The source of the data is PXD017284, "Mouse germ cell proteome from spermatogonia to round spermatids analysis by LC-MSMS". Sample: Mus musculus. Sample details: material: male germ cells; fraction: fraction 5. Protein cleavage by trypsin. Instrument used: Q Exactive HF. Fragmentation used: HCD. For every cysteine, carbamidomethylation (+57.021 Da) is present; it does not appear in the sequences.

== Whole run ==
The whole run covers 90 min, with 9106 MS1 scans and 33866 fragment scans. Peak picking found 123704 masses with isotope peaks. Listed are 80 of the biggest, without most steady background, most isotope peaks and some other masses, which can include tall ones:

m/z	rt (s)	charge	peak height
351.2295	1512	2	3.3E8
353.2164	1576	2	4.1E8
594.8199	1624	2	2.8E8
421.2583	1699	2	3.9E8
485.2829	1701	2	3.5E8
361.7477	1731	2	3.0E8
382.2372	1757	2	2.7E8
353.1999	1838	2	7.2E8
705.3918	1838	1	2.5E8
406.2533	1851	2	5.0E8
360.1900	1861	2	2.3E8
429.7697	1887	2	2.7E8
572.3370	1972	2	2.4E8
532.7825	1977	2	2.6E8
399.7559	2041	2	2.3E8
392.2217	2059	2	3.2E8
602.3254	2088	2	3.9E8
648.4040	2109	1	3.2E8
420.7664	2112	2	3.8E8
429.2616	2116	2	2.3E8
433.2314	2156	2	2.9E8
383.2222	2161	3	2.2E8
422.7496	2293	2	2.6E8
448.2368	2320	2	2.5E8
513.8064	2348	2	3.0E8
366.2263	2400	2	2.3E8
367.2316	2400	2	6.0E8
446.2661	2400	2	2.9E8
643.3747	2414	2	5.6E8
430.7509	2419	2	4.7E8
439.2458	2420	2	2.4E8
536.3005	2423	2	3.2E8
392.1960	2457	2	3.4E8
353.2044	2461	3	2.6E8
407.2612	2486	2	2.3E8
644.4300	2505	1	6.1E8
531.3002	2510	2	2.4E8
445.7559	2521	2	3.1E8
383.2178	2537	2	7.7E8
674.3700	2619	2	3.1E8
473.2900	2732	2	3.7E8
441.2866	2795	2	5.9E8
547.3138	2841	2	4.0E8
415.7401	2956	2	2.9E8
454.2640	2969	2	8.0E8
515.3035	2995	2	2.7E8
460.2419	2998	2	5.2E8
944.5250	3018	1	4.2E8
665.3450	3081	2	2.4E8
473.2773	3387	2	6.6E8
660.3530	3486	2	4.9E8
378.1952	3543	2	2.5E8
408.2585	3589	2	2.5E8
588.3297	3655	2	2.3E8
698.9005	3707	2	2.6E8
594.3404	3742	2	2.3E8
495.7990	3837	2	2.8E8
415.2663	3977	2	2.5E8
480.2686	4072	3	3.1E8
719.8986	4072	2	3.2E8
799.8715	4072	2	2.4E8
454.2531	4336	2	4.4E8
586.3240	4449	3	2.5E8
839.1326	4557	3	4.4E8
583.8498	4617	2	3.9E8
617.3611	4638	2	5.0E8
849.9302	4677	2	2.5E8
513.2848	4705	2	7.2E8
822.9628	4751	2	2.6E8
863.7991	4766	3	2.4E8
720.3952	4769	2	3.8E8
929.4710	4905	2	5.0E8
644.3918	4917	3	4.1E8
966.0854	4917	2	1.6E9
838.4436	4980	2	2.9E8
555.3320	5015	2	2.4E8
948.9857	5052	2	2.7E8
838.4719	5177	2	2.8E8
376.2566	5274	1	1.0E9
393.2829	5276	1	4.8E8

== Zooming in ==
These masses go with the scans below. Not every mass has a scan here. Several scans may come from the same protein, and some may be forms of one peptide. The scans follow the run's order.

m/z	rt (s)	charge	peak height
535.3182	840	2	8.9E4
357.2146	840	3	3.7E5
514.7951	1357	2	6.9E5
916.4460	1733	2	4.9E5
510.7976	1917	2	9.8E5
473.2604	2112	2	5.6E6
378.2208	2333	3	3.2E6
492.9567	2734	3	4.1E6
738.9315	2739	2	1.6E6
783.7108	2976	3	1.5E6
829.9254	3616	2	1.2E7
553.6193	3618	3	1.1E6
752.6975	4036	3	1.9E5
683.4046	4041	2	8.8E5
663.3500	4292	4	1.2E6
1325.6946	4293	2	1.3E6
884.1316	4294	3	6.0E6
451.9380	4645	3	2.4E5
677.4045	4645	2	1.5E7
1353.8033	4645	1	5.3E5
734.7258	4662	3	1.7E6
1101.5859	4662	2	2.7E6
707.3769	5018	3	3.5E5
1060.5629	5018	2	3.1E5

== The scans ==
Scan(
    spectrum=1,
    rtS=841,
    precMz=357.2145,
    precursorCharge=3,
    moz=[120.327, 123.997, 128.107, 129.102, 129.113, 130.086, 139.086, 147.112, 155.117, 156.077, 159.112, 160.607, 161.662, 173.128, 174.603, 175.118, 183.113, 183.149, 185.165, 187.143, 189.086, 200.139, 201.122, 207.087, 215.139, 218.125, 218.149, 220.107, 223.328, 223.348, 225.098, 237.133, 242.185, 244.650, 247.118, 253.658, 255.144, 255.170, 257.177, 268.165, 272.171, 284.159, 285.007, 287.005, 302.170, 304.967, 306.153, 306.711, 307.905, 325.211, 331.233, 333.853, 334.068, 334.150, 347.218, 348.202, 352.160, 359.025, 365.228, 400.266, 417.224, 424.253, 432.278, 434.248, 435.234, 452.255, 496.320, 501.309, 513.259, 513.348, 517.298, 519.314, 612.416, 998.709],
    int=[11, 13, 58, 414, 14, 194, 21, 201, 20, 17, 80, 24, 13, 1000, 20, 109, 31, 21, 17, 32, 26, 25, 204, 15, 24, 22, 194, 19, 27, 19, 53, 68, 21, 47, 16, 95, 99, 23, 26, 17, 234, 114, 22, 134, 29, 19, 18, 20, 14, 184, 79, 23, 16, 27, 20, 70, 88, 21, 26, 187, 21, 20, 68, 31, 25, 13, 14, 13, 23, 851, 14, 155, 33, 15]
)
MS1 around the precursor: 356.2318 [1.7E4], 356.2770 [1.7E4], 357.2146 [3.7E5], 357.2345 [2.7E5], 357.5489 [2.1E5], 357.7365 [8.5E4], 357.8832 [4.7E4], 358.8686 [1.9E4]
Peak identities:
147.112,y1
218.149,y2
331.233,y3
432.278,y4
519.314,y5
365.228,b3
452.255,b4
129.102,y1-H2O
130.086,y1-NH3
200.139,y2-H2O
201.122,y2-NH3
347.218,b3-H2O
348.202,b3-NH3
174.603,b3-NH3^2
434.248,b4-H2O
435.234,b4-NH3
284.159,STL-H2O internal
302.170,STL internal
Candidates, best first: {"KVHSVSTLAK": 0.99}
Protein: Ubiquitin-conjugating enzyme E2 variant 3 (Uevld, Q3U1V6)

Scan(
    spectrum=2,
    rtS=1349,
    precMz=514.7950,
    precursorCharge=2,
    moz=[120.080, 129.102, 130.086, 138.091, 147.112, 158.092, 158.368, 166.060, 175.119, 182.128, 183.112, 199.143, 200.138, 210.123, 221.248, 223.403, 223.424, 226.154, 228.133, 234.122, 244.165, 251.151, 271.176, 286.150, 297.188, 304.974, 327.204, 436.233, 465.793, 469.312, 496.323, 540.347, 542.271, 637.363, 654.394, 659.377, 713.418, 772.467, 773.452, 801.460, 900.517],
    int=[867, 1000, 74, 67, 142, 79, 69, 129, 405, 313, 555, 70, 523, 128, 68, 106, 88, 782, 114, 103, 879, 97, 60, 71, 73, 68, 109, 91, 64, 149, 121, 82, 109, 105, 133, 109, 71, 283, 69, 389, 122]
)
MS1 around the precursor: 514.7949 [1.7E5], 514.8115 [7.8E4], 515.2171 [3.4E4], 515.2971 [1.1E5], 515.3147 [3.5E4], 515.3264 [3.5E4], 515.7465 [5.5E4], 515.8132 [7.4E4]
Peak identities:
147.112,y1
244.165,y2
469.312,y4
540.347,y5
654.394,y6
801.460,y7
900.517,y8
228.133,b2
129.102,y1-H2O
130.086,y1-NH3
226.154,y2-H2O
637.363,y6-NH3
210.123,b2-H2O
542.271,b5-H2O
200.138,a2
297.188,APK internal
120.080,imm. F
Candidates, best first: {"QVFNAPKPK": 0.99}
Protein: Probable RNA/DNA demethylase ALKBH6 (Alkbh6, Q8K2U2)

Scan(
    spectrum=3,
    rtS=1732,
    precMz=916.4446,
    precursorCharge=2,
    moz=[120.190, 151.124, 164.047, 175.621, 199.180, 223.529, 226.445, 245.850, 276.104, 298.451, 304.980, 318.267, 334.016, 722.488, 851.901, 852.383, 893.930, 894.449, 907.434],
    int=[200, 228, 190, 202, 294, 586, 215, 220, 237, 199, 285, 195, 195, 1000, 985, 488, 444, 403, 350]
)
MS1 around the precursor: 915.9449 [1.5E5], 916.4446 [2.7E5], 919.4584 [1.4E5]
Peak identities: no ion series assigned
Candidates, best first: unassigned

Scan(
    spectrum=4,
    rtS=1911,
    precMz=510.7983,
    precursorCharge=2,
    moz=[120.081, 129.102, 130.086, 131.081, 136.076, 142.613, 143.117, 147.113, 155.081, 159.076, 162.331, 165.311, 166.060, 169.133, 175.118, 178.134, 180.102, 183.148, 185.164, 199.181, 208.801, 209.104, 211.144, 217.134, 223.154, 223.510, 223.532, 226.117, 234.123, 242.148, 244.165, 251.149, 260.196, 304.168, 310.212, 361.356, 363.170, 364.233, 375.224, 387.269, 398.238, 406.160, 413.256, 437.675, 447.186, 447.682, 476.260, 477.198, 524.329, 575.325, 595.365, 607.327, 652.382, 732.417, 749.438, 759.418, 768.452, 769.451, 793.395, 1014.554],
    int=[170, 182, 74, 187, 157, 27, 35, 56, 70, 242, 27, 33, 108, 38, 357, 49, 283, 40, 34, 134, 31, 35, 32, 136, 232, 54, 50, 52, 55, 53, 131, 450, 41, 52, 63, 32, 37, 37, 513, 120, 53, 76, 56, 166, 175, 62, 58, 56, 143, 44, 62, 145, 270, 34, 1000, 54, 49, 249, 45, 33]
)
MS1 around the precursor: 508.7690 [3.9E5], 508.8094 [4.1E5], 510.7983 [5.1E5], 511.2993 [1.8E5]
Peak identities:
175.118,y1
387.269,y3
524.329,y4
595.365,y5
652.382,y6
749.438,y7
375.224,y7^2
159.076,b2
732.417,y7-NH3
131.081,a2
244.165,a3
155.081,PG internal
183.148,LP-CO internal
209.104,AH internal
211.144,LP internal
223.154,HL-CO internal
226.117,PGA internal
251.149,HL internal
476.260,PGAHL internal
575.325,PGAHLV internal
Candidates, best first: {"SALPGAHLVR": 0.99}
Protein: Probable RNA/DNA demethylase ALKBH6 (Alkbh6, Q8K2U2)

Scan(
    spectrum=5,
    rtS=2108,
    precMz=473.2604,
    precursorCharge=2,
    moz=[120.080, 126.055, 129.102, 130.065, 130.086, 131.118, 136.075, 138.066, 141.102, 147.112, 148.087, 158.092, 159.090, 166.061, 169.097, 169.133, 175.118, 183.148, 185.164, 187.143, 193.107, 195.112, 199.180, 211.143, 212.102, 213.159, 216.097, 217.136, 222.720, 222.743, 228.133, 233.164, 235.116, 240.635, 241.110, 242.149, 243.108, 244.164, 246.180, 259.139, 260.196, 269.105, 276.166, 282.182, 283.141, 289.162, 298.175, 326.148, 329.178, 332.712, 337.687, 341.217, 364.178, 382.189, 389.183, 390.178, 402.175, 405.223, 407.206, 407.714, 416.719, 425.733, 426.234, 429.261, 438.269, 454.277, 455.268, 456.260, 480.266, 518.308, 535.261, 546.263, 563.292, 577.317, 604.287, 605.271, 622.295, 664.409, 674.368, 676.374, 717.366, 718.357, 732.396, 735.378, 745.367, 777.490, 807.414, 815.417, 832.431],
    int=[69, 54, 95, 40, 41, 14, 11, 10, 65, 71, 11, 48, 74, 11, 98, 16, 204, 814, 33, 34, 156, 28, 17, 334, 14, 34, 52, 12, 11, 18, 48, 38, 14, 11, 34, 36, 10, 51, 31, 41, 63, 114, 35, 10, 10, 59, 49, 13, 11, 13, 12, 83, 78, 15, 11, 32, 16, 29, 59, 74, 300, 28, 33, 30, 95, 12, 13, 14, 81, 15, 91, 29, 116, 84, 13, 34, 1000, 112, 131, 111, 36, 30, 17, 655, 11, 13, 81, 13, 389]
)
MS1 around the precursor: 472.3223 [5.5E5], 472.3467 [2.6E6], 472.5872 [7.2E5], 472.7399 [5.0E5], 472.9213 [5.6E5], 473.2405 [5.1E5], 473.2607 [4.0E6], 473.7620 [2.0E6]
Peak identities:
175.118,y1
276.166,y2
407.206,y3
535.261,y4
622.295,y5
735.378,y6
832.431,y7
416.719,y7^2
211.143,b2
158.092,y1-NH3
259.139,y2-NH3
390.178,y3-NH3
604.287,y5-H2O
605.271,y5-NH3
717.366,y6-H2O
718.357,y6-NH3
407.714,y7-H2O^2
183.148,a2
216.097,SQ internal
298.175,PLS internal
329.178,LSQ internal
426.234,PLSQ internal
Candidates, best first: {"IPLSQMTR": 0.99}
Protein: Selenoprotein M (Selenom, Q8VHC3)
Likely co-fragmented peptide: APLPLGHIK (2+), giving y1 147.112, b2 169.097, y2 260.196, b3 282.182, y4 454.277, y6 664.409, y7 777.490

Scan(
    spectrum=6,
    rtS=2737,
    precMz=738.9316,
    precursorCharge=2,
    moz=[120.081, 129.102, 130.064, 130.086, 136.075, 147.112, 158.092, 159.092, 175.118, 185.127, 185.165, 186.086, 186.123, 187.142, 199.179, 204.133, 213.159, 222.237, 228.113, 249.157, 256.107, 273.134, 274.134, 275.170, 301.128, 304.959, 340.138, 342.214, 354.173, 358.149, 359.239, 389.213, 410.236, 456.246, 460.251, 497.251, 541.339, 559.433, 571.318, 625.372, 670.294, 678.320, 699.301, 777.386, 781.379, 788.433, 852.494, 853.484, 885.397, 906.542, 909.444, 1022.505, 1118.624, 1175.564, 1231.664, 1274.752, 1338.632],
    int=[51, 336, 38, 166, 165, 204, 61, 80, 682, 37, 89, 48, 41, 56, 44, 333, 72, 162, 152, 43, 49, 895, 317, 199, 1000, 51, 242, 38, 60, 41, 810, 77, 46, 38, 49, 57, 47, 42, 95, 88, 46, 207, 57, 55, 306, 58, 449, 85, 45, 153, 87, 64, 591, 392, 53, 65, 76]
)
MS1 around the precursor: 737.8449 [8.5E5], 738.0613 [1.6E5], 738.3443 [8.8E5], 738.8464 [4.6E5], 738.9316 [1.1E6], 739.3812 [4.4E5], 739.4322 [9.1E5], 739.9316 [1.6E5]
Peak identities:
175.118,y1
359.239,y3
571.318,y5
852.494,y8
213.159,b2
625.372,b5
906.542,b8
1118.624,b10
158.092,y1-NH3
342.214,y3-NH3
185.165,a2
Candidates, best first: {"LVQQRPALPDLAR": 0.90}
Protein: HEAT repeat-containing protein 3 (Heatr3, Q8BQM4)
Likely co-fragmented peptide: HYGPGWVSMANAGK (2+), giving y1 147.112, y2 204.133, y3 275.170, b2 301.128, b3 358.149, y4 389.213, y5 460.251, y7 678.320, y8 777.386

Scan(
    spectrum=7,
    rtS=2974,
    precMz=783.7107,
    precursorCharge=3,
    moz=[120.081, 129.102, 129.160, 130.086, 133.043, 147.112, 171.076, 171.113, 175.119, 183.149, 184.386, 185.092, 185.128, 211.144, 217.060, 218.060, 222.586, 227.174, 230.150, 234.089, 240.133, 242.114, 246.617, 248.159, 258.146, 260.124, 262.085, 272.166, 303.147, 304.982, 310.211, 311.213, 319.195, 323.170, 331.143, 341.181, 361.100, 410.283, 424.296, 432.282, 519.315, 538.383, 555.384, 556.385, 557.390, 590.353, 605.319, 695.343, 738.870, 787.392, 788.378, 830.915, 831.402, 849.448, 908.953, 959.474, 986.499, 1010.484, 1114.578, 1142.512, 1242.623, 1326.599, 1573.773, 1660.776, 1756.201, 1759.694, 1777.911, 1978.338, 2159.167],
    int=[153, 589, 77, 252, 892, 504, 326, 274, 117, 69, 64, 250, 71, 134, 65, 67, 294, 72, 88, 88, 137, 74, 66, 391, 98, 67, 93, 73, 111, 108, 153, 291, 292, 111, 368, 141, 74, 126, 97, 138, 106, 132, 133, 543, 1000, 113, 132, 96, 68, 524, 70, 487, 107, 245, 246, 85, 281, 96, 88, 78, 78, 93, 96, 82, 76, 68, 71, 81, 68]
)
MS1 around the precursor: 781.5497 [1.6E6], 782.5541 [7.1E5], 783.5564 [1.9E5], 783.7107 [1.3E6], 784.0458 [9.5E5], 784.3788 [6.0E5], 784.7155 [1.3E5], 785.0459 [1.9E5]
Peak identities:
147.112,y1
248.159,y2
319.195,y3
432.282,y4
519.315,y5
590.353,y6
849.448,y8
986.499,y9
1114.578,y10
1242.623,y11
695.343,y12^2
738.870,y13^2
1573.773,y14
787.392,y14^2
830.915,y15^2
908.953,y17^2
959.474,y18^2
171.113,b2
331.143,b3
129.102,y1-H2O
130.086,y1-NH3
230.150,y2-H2O
303.147,a3
240.133,TGV-H2O internal
242.114,TTG-H2O internal
258.146,TGV internal
260.124,TTG internal
341.181,GVSP internal
120.081,imm. F
133.043,imm. C(cam)
Candidates, best first: {"LGCTTGVSPSFQQHCVASLATK": 0.99}
Protein: Inositol-tetrakisphosphate 1-kinase (Itpk1, Q8BYN3)

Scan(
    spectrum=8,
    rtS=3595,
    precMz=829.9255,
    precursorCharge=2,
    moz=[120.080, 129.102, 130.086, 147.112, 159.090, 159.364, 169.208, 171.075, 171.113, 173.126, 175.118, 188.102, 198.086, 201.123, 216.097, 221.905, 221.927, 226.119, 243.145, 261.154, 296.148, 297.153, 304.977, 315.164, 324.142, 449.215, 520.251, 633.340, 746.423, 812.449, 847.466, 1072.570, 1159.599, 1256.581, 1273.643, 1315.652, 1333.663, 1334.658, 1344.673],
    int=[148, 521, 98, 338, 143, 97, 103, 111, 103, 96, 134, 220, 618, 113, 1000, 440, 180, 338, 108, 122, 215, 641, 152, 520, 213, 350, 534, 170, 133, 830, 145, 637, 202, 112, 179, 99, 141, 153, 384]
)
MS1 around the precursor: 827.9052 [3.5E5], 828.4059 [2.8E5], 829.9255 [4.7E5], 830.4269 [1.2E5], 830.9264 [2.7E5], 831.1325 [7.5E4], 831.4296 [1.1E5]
Peak identities:
147.112,y1
261.154,y2
449.215,y4
520.251,y5
633.340,y6
746.423,y7
847.466,y8
1072.570,y10
1159.599,y11
1273.643,y12
1344.673,y13
216.097,b2
315.164,b3
129.102,y1-H2O
130.086,y1-NH3
243.145,y2-H2O
198.086,b2-H2O
297.153,b3-H2O
188.102,a2
171.113,VA internal
173.126,TV-CO internal
201.123,TV internal
226.119,PQ internal
Candidates, best first: {"NTVANSPQTLLAGMNK": 0.99}
Protein: ATP-binding cassette sub-family E member 1 (Abce1, P61222)

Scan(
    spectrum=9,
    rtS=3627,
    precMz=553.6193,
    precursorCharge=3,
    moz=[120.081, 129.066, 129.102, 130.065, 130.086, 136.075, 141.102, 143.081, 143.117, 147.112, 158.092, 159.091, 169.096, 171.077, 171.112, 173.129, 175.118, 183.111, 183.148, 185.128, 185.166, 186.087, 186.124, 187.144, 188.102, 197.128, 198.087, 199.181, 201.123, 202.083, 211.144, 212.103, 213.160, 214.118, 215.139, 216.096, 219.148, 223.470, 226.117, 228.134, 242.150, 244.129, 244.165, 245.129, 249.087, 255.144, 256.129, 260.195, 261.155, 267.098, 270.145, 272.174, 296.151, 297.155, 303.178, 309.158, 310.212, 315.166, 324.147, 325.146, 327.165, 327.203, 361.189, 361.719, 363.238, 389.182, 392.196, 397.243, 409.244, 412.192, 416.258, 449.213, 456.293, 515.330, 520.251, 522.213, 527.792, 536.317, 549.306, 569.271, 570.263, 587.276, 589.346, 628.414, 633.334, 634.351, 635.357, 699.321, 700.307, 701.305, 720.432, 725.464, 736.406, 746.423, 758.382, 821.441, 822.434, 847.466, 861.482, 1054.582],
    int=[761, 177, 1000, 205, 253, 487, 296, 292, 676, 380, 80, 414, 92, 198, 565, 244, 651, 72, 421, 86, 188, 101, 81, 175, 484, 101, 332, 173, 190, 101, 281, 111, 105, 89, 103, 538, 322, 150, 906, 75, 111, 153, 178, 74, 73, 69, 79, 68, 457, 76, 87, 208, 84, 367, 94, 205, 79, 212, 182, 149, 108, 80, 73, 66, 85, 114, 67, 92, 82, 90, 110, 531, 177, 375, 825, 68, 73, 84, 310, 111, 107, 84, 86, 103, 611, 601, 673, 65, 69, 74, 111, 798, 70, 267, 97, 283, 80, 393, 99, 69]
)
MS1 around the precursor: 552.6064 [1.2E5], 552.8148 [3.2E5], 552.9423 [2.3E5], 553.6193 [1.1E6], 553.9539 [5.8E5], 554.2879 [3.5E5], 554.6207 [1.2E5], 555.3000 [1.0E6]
The same neutral mass as scan 8, in a different charge state. Recurring here: scan 8's b3, y1, y2, y4, y5, y6, y7 and y8.
Peak identities:
147.112,y1
261.155,y2
392.196,y3
449.213,y4
520.251,y5
633.334,y6
746.423,y7
847.466,y8
216.096,b2
315.166,b3
587.276,b6
129.102,y1-H2O
130.086,y1-NH3
244.129,y2-NH3
1054.582,y10-H2O
527.792,y10-H2O^2
198.087,b2-H2O
297.155,b3-H2O
569.271,b6-H2O
188.102,a2
242.150,LAG internal
327.165,PQT internal
Candidates, best first: {"NTVANSPQTLLAGMNK": 0.99}
Protein: ATP-binding cassette sub-family E member 1 (Abce1, P61222)

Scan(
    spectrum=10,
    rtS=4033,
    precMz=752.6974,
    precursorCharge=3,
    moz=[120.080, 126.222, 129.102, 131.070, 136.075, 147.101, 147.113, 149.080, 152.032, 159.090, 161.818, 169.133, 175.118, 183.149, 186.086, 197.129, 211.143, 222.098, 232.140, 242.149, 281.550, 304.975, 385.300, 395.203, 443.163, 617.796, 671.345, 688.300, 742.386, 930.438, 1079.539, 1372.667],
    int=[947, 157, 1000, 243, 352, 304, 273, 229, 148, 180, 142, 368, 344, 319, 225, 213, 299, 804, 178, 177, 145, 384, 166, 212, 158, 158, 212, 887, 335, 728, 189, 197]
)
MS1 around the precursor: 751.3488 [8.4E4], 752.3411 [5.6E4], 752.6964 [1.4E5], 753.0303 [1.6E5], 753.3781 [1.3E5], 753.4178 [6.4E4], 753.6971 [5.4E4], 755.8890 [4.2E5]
Peak identities:
175.118,y1
232.140,y2
395.203,y3
671.345,y5
742.386,y6
930.438,y8
1372.667,y13
688.300,b7
136.075,imm. Y
Candidates, best first: {"KAADMGNPVGQSGLGMAYLYGR": 0.90}
Protein: Protein sel-1 homolog 1 (Sel1l, Q9Z2G6)

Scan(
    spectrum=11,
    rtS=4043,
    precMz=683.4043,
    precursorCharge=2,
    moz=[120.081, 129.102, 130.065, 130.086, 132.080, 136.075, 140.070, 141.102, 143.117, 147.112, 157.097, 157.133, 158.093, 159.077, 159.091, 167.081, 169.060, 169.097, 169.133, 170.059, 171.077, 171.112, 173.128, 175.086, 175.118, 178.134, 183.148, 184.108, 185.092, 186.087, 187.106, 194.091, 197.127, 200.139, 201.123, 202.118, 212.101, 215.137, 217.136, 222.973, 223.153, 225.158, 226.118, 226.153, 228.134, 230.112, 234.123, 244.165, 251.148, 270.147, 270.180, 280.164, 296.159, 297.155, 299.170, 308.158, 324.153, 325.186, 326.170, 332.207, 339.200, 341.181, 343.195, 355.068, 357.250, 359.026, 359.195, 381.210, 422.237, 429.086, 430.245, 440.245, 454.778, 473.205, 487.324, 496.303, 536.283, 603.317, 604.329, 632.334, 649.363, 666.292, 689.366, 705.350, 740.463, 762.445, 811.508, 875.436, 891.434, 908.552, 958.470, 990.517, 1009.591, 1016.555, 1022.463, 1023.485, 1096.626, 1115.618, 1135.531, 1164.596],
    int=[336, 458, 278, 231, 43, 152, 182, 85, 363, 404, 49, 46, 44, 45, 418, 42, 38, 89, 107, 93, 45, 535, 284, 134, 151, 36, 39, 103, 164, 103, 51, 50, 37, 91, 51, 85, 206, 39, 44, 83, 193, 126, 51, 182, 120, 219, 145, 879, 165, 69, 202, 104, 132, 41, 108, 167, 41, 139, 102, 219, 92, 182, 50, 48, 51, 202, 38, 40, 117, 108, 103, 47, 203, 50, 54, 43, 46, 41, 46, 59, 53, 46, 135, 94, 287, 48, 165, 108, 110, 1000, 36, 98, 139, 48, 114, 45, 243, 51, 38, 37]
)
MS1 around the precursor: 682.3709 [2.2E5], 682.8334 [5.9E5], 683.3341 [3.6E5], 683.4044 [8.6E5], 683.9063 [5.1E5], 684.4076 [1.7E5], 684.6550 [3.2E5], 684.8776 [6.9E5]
Peak identities:
147.112,y1
487.324,y4
740.463,y7
811.508,y8
908.552,y9
454.778,y9^2
1009.591,y10
1096.626,y11
171.112,b2
270.180,b3
129.102,y1-H2O
130.086,y1-NH3
496.303,y10-H2O^2
339.200,b4-H2O
440.245,b5-H2O
143.117,a2
226.118,PAG internal
325.186,AGPV internal
422.237,PAGPV internal
536.283,PAGPVN internal
Candidates, best first: {"GLVSTPAGPVNLLK": 0.99}
Protein: Msx2-interacting protein (Spen, Q62504)

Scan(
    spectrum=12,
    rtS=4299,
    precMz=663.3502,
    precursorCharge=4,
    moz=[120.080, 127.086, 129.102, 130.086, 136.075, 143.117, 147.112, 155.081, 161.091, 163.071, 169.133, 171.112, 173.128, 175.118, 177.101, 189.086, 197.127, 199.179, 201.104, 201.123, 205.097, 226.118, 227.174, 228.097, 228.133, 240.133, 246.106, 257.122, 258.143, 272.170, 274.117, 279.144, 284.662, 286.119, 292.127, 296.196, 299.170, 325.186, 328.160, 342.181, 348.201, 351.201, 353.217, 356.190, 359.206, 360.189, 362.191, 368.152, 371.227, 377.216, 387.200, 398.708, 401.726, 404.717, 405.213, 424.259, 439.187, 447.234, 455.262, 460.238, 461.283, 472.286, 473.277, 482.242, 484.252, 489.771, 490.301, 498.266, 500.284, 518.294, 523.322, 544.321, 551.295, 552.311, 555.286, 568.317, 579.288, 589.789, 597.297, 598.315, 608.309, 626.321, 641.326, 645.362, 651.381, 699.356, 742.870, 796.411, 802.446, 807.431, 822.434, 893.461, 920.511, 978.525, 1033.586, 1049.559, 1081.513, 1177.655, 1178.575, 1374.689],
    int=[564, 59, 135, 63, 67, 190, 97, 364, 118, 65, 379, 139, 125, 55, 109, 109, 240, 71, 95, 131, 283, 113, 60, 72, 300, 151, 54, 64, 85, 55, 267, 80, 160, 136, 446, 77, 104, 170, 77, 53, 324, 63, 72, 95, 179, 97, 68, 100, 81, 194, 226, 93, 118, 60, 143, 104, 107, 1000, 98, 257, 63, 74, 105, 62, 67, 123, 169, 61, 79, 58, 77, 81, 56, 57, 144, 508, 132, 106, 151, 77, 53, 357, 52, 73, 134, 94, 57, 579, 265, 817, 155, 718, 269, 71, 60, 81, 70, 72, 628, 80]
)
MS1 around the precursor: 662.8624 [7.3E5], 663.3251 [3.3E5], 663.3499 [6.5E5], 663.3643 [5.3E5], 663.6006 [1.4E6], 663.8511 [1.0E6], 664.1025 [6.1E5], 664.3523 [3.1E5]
Peak identities:
175.118,y1
272.170,y2
568.317,y5
284.662,y5^2
699.356,y6
796.411,y7
398.708,y7^2
893.461,y8
447.234,y8^2
1081.513,y10
1178.575,y11
589.789,y11^2
1374.689,y13
171.112,b2
299.170,b3
356.190,b4
484.252,b6
555.286,b7
626.321,b8
822.434,b10
978.525,b12
1049.559,b13
551.295,y5-NH3
608.309,b8-H2O
143.117,a2
228.133,VGA internal
240.133,AAP internal
257.122,GGAA internal
286.119,PGM internal
296.196,PVV internal
325.186,VQP internal
351.201,PVPG internal
353.217,PVVG internal
482.242,PVPGM internal
523.322,PVVGAV internal
579.288,PVPGMP internal
Candidates, best first: {"AVQGGAAAPVVGAVQPVPGMPPMPQAPR": 0.99}
Protein: U1 small nuclear ribonucleoprotein A (Snrpa, Q62189)

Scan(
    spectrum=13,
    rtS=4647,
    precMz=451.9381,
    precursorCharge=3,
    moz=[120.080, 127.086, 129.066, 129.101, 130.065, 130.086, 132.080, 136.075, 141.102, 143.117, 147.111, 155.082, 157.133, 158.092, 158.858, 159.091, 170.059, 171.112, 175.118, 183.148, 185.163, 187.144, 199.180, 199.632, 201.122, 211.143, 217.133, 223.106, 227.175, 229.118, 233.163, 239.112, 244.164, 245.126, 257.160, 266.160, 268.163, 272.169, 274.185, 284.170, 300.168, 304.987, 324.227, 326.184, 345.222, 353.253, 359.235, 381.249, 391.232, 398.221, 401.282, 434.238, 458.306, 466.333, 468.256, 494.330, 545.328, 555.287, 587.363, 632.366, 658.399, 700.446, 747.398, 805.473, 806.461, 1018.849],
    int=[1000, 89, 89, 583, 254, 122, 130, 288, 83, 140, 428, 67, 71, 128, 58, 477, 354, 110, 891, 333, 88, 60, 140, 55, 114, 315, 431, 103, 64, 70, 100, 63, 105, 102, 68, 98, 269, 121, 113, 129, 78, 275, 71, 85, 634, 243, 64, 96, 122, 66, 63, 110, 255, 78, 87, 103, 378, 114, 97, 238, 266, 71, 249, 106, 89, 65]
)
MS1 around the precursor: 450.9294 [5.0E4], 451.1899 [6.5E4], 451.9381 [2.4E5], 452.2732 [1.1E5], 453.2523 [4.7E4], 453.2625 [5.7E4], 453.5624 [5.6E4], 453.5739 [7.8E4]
Peak identities:
175.118,y1
274.185,y2
345.222,y3
458.306,y4
545.328,y5
632.366,y6
747.398,y7
171.112,b2
268.163,b3
381.249,b4
494.330,b5
158.092,y1-NH3
257.160,y2-NH3
143.117,a2
353.253,a4
466.333,a5
324.227,PLL internal
Candidates, best first: {"LGPLLLDSSLAVR": 0.99}
Protein: HEAT repeat-containing protein 3 (Heatr3, Q8BQM4)

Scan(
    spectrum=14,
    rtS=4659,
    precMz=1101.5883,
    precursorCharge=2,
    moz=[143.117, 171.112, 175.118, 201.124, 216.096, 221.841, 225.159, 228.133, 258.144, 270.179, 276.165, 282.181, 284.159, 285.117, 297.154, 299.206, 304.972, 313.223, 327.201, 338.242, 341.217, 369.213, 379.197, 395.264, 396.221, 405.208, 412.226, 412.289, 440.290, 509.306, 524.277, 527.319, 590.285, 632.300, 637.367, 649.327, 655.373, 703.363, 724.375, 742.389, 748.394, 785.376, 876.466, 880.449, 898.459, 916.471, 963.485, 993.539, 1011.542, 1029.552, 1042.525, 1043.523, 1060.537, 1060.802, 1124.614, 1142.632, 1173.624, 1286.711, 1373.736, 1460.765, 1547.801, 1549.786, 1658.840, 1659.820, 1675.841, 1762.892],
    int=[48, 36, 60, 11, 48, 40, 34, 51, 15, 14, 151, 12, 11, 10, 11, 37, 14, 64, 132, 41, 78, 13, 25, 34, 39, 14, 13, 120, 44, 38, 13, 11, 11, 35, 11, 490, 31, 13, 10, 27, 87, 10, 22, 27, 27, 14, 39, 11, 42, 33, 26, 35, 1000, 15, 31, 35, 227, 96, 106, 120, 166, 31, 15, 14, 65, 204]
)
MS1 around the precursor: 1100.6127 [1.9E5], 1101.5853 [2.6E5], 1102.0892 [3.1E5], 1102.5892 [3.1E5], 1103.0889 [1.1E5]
Peak identities:
175.118,y1
276.165,y2
405.208,y3
649.327,y5
748.394,y6
963.485,y8
1060.537,y9
1173.624,y10
1286.711,y11
1373.736,y12
1460.765,y13
1547.801,y14
1675.841,y15
1762.892,y16
270.179,b3
327.201,b4
440.290,b5
527.319,b6
655.373,b7
916.471,b10
1029.552,b11
1142.632,b12
632.300,y5-NH3
1042.525,y9-H2O
1043.523,y9-NH3
1658.840,y15-NH3
509.306,b6-H2O
637.367,b7-H2O
898.459,b10-H2O
1011.542,b11-H2O
1124.614,b12-H2O
299.206,a4
412.289,a5
143.117,GL-CO internal
171.112,GL internal
201.124,IS internal
216.096,SQ internal
228.133,QV internal
258.144,GIS internal
341.217,GLGI internal
Candidates, best first: {"VGLGISQSSSLLPSQVPFETR": 0.99}
Protein: Phosphatidylinositol-3,5-bisphosphate 3-phosphatase MTMR3 (Mtmr3, Q8K296)

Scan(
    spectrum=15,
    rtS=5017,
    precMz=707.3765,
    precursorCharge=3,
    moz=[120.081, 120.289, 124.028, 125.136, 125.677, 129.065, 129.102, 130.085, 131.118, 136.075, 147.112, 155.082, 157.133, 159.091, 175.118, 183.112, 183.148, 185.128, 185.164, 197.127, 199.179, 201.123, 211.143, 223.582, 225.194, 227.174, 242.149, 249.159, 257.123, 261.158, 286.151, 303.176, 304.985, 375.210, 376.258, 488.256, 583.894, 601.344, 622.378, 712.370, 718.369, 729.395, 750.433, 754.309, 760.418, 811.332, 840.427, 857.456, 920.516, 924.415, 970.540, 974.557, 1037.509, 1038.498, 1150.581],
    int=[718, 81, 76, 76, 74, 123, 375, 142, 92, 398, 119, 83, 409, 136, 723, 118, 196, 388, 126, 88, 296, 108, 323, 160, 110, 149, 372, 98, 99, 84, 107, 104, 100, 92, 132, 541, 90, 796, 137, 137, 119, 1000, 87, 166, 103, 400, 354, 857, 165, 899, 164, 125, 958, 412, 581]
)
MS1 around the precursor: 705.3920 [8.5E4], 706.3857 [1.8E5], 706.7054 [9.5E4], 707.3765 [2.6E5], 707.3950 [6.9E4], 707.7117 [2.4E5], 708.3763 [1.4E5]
Peak identities:
175.118,y1
303.176,y2
488.256,y4
601.344,y5
729.395,y6
857.456,y7
970.540,y8
754.309,b6
811.332,b7
924.415,b8
1037.509,b9
1150.581,b10
286.151,y2-NH3
712.370,y6-NH3
840.427,y7-NH3
199.179,LI-CO internal
227.174,LI internal
242.149,LQ internal
257.123,QQ internal
Candidates, best first: {"(+42.01)-MDLTNHGLILLQQLNAQR": 0.99}
Protein: Zinc finger and BTB domain containing 2 (Zbtb2, Q3V3W4)

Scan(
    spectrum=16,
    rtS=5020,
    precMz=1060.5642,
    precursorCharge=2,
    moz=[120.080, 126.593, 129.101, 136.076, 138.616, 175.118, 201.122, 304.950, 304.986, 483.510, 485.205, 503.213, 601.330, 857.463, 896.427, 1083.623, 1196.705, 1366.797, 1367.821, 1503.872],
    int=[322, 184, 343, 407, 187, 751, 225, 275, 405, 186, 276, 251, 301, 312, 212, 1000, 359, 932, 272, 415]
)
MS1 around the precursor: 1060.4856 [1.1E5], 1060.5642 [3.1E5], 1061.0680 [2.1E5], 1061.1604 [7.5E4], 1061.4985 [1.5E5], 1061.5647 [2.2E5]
Same neutral mass as scan 15, at another charge and at about the same time. Shared peaks include that scan's y1, y5 and y7.
Peak identities:
175.118,y1
601.330,y5
857.463,y7
1083.623,y9
1196.705,y10
1366.797,y12
1503.872,y13
503.213,b4
485.205,b4-H2O
Candidates, best first: {"(+42.01)-MDLTNHGLILLQQLNAQR": 0.90}
Protein: Zinc finger and BTB domain containing 2 (Zbtb2, Q3V3W4)

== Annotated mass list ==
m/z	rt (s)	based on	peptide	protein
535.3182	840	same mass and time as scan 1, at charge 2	KVHSVSTLAK	Uevld
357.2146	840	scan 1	KVHSVSTLAK	Uevld
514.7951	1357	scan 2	QVFNAPKPK	Alkbh6
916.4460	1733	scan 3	unlabelled	-
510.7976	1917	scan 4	SALPGAHLVR	Alkbh6
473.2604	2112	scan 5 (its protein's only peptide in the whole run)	IPLSQMTR	Selenom (rests on one peptide)
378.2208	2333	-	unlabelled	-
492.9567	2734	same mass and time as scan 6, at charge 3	LVQQRPALPDLAR	Heatr3
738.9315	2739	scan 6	LVQQRPALPDLAR	Heatr3
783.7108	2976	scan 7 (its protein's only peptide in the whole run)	LGCTTGVSPSFQQHCVASLATK	Itpk1 (rests on one peptide)
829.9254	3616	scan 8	NTVANSPQTLLAGMNK	Abce1
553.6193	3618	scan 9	NTVANSPQTLLAGMNK	Abce1
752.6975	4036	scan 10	KAADMGNPVGQSGLGMAYLYGR	Sel1l
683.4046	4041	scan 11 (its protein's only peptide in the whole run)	GLVSTPAGPVNLLK	Spen (rests on one peptide)
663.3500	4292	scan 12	AVQGGAAAPVVGAVQPVPGMPPMPQAPR	Snrpa
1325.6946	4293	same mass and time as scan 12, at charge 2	AVQGGAAAPVVGAVQPVPGMPPMPQAPR	Snrpa
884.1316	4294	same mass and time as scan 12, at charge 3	AVQGGAAAPVVGAVQPVPGMPPMPQAPR	Snrpa
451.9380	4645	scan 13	LGPLLLDSSLAVR	Heatr3
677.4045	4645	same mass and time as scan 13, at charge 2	LGPLLLDSSLAVR	Heatr3
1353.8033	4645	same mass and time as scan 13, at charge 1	LGPLLLDSSLAVR	Heatr3
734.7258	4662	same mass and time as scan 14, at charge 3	VGLGISQSSSLLPSQVPFETR	Mtmr3
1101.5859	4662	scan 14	VGLGISQSSSLLPSQVPFETR	Mtmr3
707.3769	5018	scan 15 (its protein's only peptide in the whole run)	(+42.01)-MDLTNHGLILLQQLNAQR	Zbtb2 (rests on one peptide)
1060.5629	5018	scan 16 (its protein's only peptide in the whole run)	(+42.01)-MDLTNHGLILLQQLNAQR	Zbtb2 (rests on one peptide)

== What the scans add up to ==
- Scans 2 and 4: 2 peptides of Probable RNA/DNA demethylase ALKBH6 (Alkbh6, Q8K2U2). These scans cover residues 41-49 and 206-215 of its 238 residues.
- Scans 6 and 13: 2 peptides of HEAT repeat-containing protein 3 (Heatr3, Q8BQM4). These scans cover residues 65-77 and 84-96 of its 679 residues.